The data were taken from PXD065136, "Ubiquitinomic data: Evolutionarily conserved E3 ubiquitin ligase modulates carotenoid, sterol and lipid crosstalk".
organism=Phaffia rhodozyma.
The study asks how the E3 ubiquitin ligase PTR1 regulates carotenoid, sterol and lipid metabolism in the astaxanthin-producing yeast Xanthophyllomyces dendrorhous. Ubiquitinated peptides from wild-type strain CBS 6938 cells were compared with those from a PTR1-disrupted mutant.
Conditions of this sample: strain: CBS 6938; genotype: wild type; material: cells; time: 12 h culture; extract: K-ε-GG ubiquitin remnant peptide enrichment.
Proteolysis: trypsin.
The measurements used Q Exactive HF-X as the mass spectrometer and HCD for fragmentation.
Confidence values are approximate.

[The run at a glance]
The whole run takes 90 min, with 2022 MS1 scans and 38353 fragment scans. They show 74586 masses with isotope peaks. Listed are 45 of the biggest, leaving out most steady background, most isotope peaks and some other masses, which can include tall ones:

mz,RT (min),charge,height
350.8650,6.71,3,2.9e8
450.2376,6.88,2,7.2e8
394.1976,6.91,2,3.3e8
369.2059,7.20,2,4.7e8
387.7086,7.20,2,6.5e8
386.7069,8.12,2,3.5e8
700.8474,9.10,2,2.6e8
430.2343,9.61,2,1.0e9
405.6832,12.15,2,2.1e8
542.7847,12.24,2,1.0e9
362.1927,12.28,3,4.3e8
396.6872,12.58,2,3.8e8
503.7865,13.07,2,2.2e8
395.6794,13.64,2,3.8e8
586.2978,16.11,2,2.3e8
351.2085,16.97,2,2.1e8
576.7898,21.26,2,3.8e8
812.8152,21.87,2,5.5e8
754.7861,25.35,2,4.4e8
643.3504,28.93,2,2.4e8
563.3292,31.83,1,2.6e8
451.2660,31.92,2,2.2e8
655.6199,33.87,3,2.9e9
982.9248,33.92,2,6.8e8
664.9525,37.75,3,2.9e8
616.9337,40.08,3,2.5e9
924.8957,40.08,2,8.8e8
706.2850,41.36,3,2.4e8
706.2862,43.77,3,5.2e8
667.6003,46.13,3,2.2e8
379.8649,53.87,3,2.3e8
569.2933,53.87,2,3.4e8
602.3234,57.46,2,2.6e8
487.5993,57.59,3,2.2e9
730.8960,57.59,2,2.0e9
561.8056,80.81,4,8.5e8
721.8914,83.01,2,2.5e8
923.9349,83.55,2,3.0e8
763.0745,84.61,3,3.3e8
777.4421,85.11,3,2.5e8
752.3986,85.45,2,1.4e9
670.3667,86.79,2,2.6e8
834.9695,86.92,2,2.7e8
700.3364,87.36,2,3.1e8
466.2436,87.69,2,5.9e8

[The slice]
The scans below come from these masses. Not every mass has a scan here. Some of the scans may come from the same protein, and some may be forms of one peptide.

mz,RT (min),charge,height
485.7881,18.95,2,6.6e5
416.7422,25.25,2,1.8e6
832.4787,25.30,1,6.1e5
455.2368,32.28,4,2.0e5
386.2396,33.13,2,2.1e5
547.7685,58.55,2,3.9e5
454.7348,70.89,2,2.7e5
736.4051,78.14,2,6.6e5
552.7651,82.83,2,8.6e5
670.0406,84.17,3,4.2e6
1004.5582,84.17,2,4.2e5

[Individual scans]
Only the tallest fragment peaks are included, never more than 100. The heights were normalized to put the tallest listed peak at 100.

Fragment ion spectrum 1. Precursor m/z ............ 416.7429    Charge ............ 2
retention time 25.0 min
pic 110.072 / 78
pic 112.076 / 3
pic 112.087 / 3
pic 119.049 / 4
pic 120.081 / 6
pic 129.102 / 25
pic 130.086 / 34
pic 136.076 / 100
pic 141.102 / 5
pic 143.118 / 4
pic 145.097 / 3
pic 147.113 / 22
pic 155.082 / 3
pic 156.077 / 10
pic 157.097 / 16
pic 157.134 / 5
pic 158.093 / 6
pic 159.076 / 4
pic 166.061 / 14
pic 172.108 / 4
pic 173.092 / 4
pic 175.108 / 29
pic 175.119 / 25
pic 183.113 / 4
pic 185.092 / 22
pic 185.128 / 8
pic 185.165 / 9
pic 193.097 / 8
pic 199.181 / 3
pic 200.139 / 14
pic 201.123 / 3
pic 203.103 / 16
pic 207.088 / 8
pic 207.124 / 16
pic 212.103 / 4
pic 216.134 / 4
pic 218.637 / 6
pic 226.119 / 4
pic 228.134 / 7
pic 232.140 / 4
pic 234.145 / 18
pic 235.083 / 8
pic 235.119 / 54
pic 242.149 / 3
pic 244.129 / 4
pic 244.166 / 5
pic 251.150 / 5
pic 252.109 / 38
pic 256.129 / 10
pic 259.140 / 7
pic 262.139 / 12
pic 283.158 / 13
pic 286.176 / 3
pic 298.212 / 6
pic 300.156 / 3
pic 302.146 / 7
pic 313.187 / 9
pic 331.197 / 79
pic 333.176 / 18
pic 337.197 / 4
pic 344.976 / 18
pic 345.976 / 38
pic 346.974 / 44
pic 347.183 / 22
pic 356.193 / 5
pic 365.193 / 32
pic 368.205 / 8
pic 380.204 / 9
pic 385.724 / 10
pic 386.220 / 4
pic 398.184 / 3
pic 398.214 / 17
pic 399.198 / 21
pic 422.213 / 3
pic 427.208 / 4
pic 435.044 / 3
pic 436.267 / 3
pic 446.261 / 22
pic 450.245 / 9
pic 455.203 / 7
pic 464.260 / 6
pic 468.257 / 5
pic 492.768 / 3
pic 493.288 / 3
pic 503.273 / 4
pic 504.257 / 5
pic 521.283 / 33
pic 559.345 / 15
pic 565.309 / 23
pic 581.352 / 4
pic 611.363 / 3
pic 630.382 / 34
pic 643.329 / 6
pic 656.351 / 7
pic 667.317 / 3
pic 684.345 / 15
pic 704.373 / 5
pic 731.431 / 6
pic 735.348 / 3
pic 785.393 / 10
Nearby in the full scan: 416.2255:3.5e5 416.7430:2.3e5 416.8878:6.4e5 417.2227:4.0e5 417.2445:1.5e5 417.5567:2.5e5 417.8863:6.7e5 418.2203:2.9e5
Matches:
1) TTAILADK	0.99
Source protein: Mitochondrial/chloroplast ribosomal protein L17 (A0A0F7STC5, Phaffia rhodozyma)
Peak assignments: 129.102: y1-H2O; 130.086: y1-NH3; 147.113: y1; 175.108: a2; 185.092: b2-H2O; 203.103: b2; 244.129: y2-H2O; 256.129: b3-H2O; 262.139: y2; 333.176: y3; 446.261: y4; 559.345: y5; 630.382: y6; 731.431: y7
Likely co-fragmented peptide: HNLVGYPHPSK, charge 3, m/z 416.89; its peaks: 234.145: y2; 252.109: b2; 331.197: y3; 365.193: b3; 464.260: b4; 468.257: y4; 521.283: b5; 565.309: y5; 684.345: b6; 785.393: y7

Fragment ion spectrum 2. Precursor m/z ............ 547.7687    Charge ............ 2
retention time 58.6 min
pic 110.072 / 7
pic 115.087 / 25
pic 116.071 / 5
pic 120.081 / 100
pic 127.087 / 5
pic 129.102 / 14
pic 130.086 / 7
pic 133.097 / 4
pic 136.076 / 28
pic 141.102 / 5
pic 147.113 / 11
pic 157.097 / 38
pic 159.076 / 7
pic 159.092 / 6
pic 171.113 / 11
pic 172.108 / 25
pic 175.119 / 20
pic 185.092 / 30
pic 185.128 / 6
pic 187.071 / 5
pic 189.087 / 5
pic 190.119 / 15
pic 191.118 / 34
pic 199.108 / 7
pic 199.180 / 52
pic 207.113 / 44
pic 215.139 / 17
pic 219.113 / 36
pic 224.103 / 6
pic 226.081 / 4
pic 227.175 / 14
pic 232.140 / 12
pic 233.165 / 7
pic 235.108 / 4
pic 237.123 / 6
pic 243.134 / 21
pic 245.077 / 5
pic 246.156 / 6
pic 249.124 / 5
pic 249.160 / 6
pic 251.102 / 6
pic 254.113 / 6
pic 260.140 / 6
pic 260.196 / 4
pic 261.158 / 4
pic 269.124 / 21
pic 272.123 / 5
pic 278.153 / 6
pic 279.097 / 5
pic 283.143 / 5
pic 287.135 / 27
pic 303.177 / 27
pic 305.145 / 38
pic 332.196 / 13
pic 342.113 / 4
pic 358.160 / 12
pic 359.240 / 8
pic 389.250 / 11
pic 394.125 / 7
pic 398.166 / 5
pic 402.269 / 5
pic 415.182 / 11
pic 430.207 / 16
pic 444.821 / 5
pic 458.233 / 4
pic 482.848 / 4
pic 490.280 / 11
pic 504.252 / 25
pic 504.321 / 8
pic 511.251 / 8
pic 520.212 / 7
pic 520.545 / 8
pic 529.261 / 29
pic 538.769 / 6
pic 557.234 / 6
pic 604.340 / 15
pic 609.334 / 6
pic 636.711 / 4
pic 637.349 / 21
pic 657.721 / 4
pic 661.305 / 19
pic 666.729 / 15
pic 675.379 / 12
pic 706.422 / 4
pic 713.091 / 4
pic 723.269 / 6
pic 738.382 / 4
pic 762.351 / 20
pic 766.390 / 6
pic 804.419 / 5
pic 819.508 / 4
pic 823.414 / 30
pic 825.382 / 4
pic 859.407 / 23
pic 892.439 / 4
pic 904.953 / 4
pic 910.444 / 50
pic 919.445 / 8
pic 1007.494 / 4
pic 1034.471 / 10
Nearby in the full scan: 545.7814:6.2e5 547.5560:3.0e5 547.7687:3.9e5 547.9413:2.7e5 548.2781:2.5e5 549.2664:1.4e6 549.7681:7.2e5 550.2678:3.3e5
Matches:
1) SPSGEFMLAR	0.99
Source protein: Mitochondrial/chloroplast ribosomal protein L17 (A0A0F7STC5, Phaffia rhodozyma)
Peak assignments: 120.081: immonium F; 157.097: a2; 175.119: y1; 185.092: b2; 246.156: y2; 254.113: b3-H2O; 272.123: b3; 359.240: y3; 490.280: y4; 504.252: y9^2; 637.349: y5; 766.390: y6; 823.414: y7; 892.439: y8-H2O; 910.444: y8; 1007.494: y9

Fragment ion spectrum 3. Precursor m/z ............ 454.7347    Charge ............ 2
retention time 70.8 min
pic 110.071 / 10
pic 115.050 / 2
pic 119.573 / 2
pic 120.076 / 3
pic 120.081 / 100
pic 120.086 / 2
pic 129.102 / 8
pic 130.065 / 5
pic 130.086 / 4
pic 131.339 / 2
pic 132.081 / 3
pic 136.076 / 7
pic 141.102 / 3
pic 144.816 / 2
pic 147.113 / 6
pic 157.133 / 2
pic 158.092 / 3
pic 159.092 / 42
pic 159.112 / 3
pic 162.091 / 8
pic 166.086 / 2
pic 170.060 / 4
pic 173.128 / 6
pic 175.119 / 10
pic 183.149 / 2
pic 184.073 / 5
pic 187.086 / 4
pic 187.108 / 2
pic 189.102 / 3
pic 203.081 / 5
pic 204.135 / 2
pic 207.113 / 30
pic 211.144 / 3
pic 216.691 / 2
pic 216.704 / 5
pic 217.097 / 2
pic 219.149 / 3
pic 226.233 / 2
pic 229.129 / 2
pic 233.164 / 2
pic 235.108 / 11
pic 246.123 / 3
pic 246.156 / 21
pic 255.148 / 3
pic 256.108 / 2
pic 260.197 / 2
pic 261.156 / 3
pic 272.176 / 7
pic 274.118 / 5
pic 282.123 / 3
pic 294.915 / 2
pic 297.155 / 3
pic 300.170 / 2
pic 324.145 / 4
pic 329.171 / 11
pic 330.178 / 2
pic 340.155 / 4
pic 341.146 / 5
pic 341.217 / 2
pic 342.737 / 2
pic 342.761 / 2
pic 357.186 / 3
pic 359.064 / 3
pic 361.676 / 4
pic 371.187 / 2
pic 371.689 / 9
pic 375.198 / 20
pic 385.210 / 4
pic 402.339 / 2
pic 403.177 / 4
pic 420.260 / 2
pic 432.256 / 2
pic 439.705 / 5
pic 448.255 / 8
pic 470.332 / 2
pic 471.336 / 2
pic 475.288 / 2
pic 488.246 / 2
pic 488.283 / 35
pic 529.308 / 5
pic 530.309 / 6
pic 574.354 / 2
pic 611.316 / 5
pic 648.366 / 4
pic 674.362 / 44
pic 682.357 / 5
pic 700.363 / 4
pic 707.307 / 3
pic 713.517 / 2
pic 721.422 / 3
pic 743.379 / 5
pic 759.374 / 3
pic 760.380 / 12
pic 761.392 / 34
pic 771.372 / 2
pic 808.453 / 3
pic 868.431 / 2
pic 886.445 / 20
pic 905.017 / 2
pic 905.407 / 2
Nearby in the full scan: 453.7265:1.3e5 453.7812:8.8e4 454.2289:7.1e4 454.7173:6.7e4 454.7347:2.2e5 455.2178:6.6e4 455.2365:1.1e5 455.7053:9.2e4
Matches:
1) FSWIEAR	0.99
Source protein: NADH-cytochrome b-5 reductase (A0A0F7SWF9, Phaffia rhodozyma)
Peak assignments: 120.081: immonium F; 158.092: y1-NH3; 159.092: immonium W; 175.119: y1; 207.113: a2; 217.097: b2-H2O; 229.129: y2-NH3; 235.108: b2; 246.123: internal SW-CO; 246.156: y2; 256.108: internal SW-H2O; 272.176: internal WI-CO; 274.118: internal SW; 300.170: internal WI; 329.171: y5-NH3^2; 357.186: y3-H2O; 375.198: y3; 403.177: b3-H2O; 488.283: y4; 674.362: y5; 743.379: y6-H2O; 761.392: y6

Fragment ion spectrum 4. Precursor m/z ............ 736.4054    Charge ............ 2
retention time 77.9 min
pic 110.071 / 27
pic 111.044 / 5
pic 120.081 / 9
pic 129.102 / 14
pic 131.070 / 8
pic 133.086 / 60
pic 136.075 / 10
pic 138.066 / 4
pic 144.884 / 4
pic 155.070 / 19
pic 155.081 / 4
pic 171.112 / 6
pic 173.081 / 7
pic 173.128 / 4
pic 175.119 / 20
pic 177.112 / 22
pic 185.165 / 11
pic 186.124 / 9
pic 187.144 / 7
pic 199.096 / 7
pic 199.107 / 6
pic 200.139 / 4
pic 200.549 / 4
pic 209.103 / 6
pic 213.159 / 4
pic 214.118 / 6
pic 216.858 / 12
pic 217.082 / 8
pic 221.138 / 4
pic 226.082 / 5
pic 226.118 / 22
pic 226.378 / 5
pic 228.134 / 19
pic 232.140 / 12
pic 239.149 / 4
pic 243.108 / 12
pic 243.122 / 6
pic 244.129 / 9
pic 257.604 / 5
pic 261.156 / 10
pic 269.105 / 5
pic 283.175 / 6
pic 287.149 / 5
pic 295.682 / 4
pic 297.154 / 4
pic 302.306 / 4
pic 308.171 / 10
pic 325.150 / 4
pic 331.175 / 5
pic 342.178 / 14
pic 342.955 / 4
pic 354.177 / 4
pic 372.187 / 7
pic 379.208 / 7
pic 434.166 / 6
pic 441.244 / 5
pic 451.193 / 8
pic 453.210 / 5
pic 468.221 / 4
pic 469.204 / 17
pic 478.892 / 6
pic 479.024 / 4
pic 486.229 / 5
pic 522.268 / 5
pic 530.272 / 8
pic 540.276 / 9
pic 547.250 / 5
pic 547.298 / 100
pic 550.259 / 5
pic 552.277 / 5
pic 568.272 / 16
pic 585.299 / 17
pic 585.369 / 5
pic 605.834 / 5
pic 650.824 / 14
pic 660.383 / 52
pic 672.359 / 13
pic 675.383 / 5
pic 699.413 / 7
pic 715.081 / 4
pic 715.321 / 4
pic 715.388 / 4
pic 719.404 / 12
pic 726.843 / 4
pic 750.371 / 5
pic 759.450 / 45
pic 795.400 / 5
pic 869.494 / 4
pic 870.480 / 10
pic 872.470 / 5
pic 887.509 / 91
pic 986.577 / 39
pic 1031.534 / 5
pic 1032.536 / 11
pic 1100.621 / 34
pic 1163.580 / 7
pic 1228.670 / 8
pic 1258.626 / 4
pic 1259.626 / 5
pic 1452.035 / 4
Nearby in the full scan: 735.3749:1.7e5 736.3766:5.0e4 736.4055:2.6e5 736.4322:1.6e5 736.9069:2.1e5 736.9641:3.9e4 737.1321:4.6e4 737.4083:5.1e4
Matches:
1) GSVQNVQVLPAFGR	0.99
Source protein: NADH-cytochrome b-5 reductase (A0A0F7SWF9, Phaffia rhodozyma)
Peak assignments: 120.081: immonium F; 175.119: y1; 185.165: internal VL-CO; 186.124: internal NV-CO; 200.139: internal VQ-CO; 213.159: internal VL; 214.118: internal NV; 226.118: b3-H2O; 228.134: internal VQ; 232.140: y2; 243.108: internal QN; 244.129: b3; 342.178: internal VQN; 354.177: b4-H2O; 372.187: b4; 379.208: y3; 441.244: internal VQNV; 468.221: b5-H2O; 469.204: b5-NH3; 486.229: b5; 530.272: y5-NH3; 547.298: y5; 568.272: b6-NH3; 585.299: b6; 660.383: y6; 759.450: y7; 795.400: b8-NH3; 870.480: y8-NH3; 887.509: y8; 986.577: y9; 1100.621: y10; 1228.670: y11

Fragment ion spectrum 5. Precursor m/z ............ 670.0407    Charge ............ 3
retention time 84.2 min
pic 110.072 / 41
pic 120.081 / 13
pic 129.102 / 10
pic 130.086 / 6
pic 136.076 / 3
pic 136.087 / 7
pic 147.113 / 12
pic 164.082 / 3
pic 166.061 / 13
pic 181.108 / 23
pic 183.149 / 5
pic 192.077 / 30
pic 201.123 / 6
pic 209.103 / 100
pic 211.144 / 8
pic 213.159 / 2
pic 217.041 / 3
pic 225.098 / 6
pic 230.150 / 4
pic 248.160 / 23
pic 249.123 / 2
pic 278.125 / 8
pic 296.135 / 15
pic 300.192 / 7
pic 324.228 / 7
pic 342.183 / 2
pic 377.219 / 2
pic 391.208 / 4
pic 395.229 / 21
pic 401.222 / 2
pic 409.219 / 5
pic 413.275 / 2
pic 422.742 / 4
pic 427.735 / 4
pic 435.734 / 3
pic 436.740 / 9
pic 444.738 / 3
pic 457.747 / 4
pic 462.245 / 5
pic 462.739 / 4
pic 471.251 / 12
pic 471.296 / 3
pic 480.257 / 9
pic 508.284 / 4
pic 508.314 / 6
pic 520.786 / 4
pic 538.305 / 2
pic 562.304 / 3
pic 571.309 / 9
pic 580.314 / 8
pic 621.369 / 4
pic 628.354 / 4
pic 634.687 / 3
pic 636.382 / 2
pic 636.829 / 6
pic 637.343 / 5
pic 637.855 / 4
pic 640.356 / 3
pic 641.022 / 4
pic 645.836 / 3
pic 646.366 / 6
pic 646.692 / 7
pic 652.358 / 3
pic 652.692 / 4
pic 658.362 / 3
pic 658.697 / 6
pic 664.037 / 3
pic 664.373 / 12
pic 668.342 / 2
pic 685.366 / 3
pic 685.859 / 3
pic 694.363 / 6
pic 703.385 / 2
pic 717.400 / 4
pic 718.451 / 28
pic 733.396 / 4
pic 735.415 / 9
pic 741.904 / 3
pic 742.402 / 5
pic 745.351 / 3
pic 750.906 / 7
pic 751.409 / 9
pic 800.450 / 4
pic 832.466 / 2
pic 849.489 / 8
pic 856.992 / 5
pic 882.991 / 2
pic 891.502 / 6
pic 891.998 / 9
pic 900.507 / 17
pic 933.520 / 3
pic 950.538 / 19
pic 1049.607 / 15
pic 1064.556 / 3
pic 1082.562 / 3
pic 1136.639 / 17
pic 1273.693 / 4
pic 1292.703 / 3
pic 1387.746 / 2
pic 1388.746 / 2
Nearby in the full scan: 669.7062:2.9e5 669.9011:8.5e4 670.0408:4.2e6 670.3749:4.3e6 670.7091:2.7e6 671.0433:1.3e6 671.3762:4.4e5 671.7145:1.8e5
Matches:
1) AHSLVLNHSVTMPLLFTK	0.99
Source protein: Mitochondrial/chloroplast ribosomal protein L17 (A0A0F7STC5, Phaffia rhodozyma)
Peak assignments: 110.072: immonium H; 120.081: immonium F; 129.102: y1-H2O; 130.086: y1-NH3; 147.113: y1; 181.108: a2; 183.149: internal PL-CO; 201.123: internal SL; 209.103: b2; 211.144: internal PL; 213.159: internal LV; 225.098: internal HS; 230.150: y2-H2O; 248.160: y2; 249.123: internal FT; 278.125: b3-H2O; 296.135: b3; 300.192: internal SLV; 324.228: internal PLL; 342.183: internal MPL; 377.219: y3-H2O; 391.208: b4-H2O; 395.229: y3; 409.219: b4; 413.275: internal SLVL; 427.735: b8-H2O^2; 436.740: b8^2; 471.251: b9-H2O^2; 471.296: internal PLLF; 480.257: b9^2; 508.284: b5; 508.314: y4; 520.786: b10-H2O^2; 571.309: b11-H2O^2; 580.314: b11^2; 621.369: b6; 636.829: b12-H2O^2; 645.836: b12^2; 664.037: parent-H2O^3; 694.363: b13^2; 717.400: b7-H2O; 718.451: y6; 735.415: b7; 741.904: b14-H2O^2; 742.402: b14-H2O^2 iso1; 750.906: b14^2; 751.409: b14^2 iso1; 800.450: y14^2; 832.466: y7-NH3; 849.489: y7; 856.992: y15^2; 891.502: y16-H2O^2; 891.998: y16-NH3^2; 900.507: y16^2; 933.520: y8-NH3; 950.538: y8; 1049.607: y9; 1136.639: y10; 1273.693: y11; 1387.746: y12; 1388.746: y12 iso1

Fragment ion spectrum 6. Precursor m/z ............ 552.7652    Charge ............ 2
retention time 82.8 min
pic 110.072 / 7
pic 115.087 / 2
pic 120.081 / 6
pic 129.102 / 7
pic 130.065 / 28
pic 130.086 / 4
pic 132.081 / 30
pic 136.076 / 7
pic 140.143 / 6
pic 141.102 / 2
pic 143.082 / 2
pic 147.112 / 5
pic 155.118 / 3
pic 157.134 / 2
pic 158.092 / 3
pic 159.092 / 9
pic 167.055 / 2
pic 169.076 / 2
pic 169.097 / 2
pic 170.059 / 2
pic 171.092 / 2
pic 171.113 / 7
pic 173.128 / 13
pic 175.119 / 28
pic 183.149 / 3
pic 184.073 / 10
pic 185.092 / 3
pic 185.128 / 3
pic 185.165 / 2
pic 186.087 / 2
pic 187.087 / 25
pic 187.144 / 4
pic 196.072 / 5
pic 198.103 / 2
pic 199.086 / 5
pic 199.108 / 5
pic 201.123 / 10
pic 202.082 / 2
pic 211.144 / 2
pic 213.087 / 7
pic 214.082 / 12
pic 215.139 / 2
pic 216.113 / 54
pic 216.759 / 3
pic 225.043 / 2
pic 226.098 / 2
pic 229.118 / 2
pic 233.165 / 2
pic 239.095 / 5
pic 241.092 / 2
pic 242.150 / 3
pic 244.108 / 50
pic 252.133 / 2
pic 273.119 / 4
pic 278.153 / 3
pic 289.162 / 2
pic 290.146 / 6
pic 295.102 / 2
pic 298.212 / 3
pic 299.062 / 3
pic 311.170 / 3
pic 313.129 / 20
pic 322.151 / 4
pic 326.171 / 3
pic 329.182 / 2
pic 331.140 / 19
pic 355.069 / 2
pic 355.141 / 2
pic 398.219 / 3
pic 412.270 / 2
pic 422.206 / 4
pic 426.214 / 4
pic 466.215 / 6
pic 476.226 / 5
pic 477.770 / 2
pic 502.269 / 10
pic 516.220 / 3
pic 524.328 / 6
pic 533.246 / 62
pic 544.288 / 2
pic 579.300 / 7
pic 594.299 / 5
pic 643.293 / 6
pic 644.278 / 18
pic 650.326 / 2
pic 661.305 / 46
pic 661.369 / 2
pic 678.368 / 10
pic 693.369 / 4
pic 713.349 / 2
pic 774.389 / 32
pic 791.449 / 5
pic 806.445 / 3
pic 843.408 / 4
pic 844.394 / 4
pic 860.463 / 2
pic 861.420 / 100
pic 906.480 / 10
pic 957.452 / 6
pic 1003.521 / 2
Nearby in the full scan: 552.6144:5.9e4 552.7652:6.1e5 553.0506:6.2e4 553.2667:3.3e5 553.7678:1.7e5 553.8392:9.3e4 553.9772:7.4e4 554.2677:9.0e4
Matches:
1) GWSLQGWDR	0.99
Source protein: NADH-cytochrome b-5 reductase (A0A0F7SWF9, Phaffia rhodozyma)
Peak assignments: 158.092: y1-NH3; 159.092: immonium W; 173.128: internal SL-CO; 175.119: y1; 186.087: internal QG; 201.123: internal SL; 216.113: a2; 226.098: b2-H2O; 242.150: internal LQ; 244.108: b2; 273.119: y2-NH3; 290.146: y2; 311.170: internal SLQ-H2O; 313.129: b3-H2O; 322.151: y5-H2O^2; 329.182: internal SLQ; 331.140: b3; 422.206: y7-H2O^2; 426.214: b4-H2O; 476.226: y3; 516.220: y4-NH3; 533.246: y4; 643.293: y5-H2O; 644.278: y5-NH3; 661.305: y5; 774.389: y6; 843.408: y7-H2O; 844.394: y7-NH3; 861.420: y7

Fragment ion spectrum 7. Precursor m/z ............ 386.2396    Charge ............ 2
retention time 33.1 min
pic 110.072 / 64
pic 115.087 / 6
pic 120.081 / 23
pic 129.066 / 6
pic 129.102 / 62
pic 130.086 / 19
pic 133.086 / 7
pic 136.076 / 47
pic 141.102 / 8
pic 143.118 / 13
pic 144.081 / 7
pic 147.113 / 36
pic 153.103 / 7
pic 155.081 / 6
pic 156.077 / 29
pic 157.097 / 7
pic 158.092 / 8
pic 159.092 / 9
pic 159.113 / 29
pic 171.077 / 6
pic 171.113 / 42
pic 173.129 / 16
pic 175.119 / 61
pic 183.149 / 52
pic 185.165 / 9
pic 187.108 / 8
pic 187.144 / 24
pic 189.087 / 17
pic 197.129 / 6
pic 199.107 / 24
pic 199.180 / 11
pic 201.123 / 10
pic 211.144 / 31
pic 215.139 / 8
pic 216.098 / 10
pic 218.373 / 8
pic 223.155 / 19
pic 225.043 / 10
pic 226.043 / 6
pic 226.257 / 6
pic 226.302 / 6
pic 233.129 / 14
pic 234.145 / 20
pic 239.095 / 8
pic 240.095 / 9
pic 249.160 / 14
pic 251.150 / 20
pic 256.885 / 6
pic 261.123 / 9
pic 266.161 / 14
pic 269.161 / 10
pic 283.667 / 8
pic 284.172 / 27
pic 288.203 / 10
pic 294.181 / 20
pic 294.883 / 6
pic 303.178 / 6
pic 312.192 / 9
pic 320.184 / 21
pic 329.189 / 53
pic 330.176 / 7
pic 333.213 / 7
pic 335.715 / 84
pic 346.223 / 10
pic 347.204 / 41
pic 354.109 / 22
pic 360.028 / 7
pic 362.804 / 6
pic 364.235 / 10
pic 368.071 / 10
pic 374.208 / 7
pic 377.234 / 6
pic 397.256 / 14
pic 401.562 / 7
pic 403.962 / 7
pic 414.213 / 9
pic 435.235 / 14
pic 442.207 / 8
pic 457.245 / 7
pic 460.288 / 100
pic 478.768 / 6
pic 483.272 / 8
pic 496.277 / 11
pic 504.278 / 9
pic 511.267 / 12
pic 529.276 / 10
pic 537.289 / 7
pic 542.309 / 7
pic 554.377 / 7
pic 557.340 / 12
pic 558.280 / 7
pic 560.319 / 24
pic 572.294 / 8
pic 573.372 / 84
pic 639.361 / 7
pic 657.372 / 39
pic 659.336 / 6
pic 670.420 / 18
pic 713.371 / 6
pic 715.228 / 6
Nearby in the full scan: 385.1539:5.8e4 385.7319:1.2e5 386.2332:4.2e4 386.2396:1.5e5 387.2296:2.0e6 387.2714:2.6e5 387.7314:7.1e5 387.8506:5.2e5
Matches:
1) TPLTLAR	0.70
2) TPLLTAR	0.10
The peaks leave doubt about the order of one residue pair.
Source protein: Mitochondrial/chloroplast ribosomal protein L17 (A0A0F7STC5, Phaffia rhodozyma), if the peptide is right
Peak assignments for the first candidate: 158.092: y1-NH3; 171.113: a2; 175.119: y1; 199.107: b2; 294.181: b3-H2O; 312.192: b3; 335.715: y6^2; 377.234: parent-H2O^2; 460.288: y4; 573.372: y5; 670.420: y6

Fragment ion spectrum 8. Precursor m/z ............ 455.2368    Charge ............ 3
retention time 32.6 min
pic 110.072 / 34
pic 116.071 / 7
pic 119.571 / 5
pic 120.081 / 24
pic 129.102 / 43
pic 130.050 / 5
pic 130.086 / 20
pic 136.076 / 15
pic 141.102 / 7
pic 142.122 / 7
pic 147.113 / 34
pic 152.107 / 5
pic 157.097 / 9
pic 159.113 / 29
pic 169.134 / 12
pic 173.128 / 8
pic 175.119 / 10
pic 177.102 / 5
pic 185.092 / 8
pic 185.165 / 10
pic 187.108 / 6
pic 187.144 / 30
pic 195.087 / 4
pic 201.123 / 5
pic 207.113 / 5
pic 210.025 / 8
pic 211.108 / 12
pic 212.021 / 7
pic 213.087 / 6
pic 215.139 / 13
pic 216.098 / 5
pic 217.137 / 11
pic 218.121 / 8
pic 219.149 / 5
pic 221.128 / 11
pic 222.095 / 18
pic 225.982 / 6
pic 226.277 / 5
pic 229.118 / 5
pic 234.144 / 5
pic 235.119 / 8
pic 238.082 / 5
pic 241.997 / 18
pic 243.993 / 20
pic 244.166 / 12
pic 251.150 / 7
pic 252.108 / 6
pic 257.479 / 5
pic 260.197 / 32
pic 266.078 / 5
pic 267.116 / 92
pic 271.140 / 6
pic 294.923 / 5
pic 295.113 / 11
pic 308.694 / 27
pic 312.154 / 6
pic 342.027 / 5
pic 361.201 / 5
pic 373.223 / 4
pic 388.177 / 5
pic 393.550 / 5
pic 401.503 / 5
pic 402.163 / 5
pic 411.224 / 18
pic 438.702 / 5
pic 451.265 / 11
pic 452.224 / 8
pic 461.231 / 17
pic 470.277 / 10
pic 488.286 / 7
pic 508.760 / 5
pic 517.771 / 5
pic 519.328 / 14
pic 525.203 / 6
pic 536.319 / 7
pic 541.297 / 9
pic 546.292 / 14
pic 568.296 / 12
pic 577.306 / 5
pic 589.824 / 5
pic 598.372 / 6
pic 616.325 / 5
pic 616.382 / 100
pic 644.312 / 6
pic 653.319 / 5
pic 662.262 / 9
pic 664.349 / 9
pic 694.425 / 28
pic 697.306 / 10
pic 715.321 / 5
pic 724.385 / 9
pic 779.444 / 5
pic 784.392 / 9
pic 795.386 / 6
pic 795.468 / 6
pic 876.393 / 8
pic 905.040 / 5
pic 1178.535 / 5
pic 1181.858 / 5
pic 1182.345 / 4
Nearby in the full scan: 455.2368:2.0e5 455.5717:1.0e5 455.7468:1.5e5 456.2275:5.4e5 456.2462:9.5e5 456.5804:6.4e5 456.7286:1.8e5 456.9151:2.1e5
Matches:
1) [+42.0106]-SVTLHTNHGDIK	0.98
Source protein: Peptidyl-prolyl cis-trans isomerase (A0A0F7SK96, Phaffia rhodozyma)
Peak assignments: 110.072: immonium H; 129.102: y1-H2O; 130.050: b1; 130.086: y1-NH3; 147.113: y1; 201.123: a2; 211.108: b2-H2O; 229.118: b2; 260.197: y2; 312.154: b3-H2O; 452.224: y8-H2O^2; 461.231: y8^2; 517.771: y9^2; 568.296: y10^2; 784.392: y7

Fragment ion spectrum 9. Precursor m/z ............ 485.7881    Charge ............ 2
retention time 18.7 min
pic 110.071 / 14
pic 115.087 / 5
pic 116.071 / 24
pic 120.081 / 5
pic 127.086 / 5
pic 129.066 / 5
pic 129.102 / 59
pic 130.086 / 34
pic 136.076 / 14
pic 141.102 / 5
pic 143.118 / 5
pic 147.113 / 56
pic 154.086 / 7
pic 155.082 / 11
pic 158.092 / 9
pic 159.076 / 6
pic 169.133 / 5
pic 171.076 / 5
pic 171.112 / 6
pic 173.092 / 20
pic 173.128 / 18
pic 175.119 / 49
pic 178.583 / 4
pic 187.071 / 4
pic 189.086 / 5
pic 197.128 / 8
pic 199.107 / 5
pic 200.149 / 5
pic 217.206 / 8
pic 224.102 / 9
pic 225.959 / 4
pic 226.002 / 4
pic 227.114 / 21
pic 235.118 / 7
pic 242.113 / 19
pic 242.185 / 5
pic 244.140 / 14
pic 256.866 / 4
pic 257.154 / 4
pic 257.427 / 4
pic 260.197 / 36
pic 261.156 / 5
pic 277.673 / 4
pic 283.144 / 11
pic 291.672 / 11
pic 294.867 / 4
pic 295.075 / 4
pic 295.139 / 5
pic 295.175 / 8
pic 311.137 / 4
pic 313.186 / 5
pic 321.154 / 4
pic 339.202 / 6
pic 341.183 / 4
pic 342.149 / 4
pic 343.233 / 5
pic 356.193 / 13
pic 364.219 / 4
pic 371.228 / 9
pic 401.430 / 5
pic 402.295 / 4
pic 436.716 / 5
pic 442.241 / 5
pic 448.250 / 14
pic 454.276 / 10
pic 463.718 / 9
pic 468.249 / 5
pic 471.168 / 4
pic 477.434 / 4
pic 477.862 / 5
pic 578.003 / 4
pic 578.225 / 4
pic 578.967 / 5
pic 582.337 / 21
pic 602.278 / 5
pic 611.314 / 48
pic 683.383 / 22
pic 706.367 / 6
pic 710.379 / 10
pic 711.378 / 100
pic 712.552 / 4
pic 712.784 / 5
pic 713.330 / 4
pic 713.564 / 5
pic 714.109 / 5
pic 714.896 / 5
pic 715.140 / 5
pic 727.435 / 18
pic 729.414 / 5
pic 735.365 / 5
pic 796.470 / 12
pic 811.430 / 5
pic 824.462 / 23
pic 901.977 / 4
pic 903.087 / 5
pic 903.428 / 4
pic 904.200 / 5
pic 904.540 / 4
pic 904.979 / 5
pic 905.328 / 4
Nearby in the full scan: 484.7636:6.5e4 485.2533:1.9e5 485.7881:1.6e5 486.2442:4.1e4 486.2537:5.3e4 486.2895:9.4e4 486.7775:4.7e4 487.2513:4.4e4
Matches:
1) SRPLQEIK	0.50
Source protein: Peptidyl-prolyl cis-trans isomerase (A0A0F7SK96, Phaffia rhodozyma), if the peptide is right
Peak assignments: 129.102: y1-H2O; 130.086: y1-NH3; 147.113: y1; 227.114: b2-NH3; 242.185: y2-H2O; 244.140: b2; 260.197: y2; 291.672: b5^2; 339.202: internal PLQ; 356.193: b6^2; 364.219: y6^2; 371.228: y3-H2O; 454.276: b4; 582.337: b5; 683.383: a6; 711.378: b6; 727.435: y6; 796.470: a7; 824.462: b7

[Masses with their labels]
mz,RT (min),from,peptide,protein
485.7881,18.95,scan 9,SRPLQEIK (uncertain),"Peptidyl-prolyl cis-trans isomerase (A0A0F7SK96), if the peptide is right"
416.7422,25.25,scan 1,TTAILADK,Mitochondrial/chloroplast ribosomal protein L17 (A0A0F7STC5)
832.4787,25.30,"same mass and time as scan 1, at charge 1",TTAILADK,Mitochondrial/chloroplast ribosomal protein L17 (A0A0F7STC5)
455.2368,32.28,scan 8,[+42.0106]-SVTLHTNHGDIK,Peptidyl-prolyl cis-trans isomerase (A0A0F7SK96)
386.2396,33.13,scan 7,TPLTLAR (uncertain),"Mitochondrial/chloroplast ribosomal protein L17 (A0A0F7STC5), if the peptide is right"
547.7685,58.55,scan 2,SPSGEFMLAR,Mitochondrial/chloroplast ribosomal protein L17 (A0A0F7STC5)
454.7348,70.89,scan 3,FSWIEAR,NADH-cytochrome b-5 reductase (A0A0F7SWF9)
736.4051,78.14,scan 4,GSVQNVQVLPAFGR,NADH-cytochrome b-5 reductase (A0A0F7SWF9)
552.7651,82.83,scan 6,GWSLQGWDR,NADH-cytochrome b-5 reductase (A0A0F7SWF9)
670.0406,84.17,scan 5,AHSLVLNHSVTMPLLFTK,Mitochondrial/chloroplast ribosomal protein L17 (A0A0F7STC5)
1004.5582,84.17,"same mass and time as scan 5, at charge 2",AHSLVLNHSVTMPLLFTK,Mitochondrial/chloroplast ribosomal protein L17 (A0A0F7STC5)

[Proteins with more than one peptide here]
- Scans 1, 2 and 5: 3 peptides of Mitochondrial/chloroplast ribosomal protein L17 (A0A0F7STC5, Phaffia rhodozyma). These scans cover residues 44-51, 67-84 and 294-303 of its 332 residues. Scan 7 may belong here too.
- Scans 3, 4 and 6: 3 peptides of NADH-cytochrome b-5 reductase (A0A0F7SWF9, Phaffia rhodozyma). These scans cover residues 215-221, 247-255 and 461-474 of its 475 residues.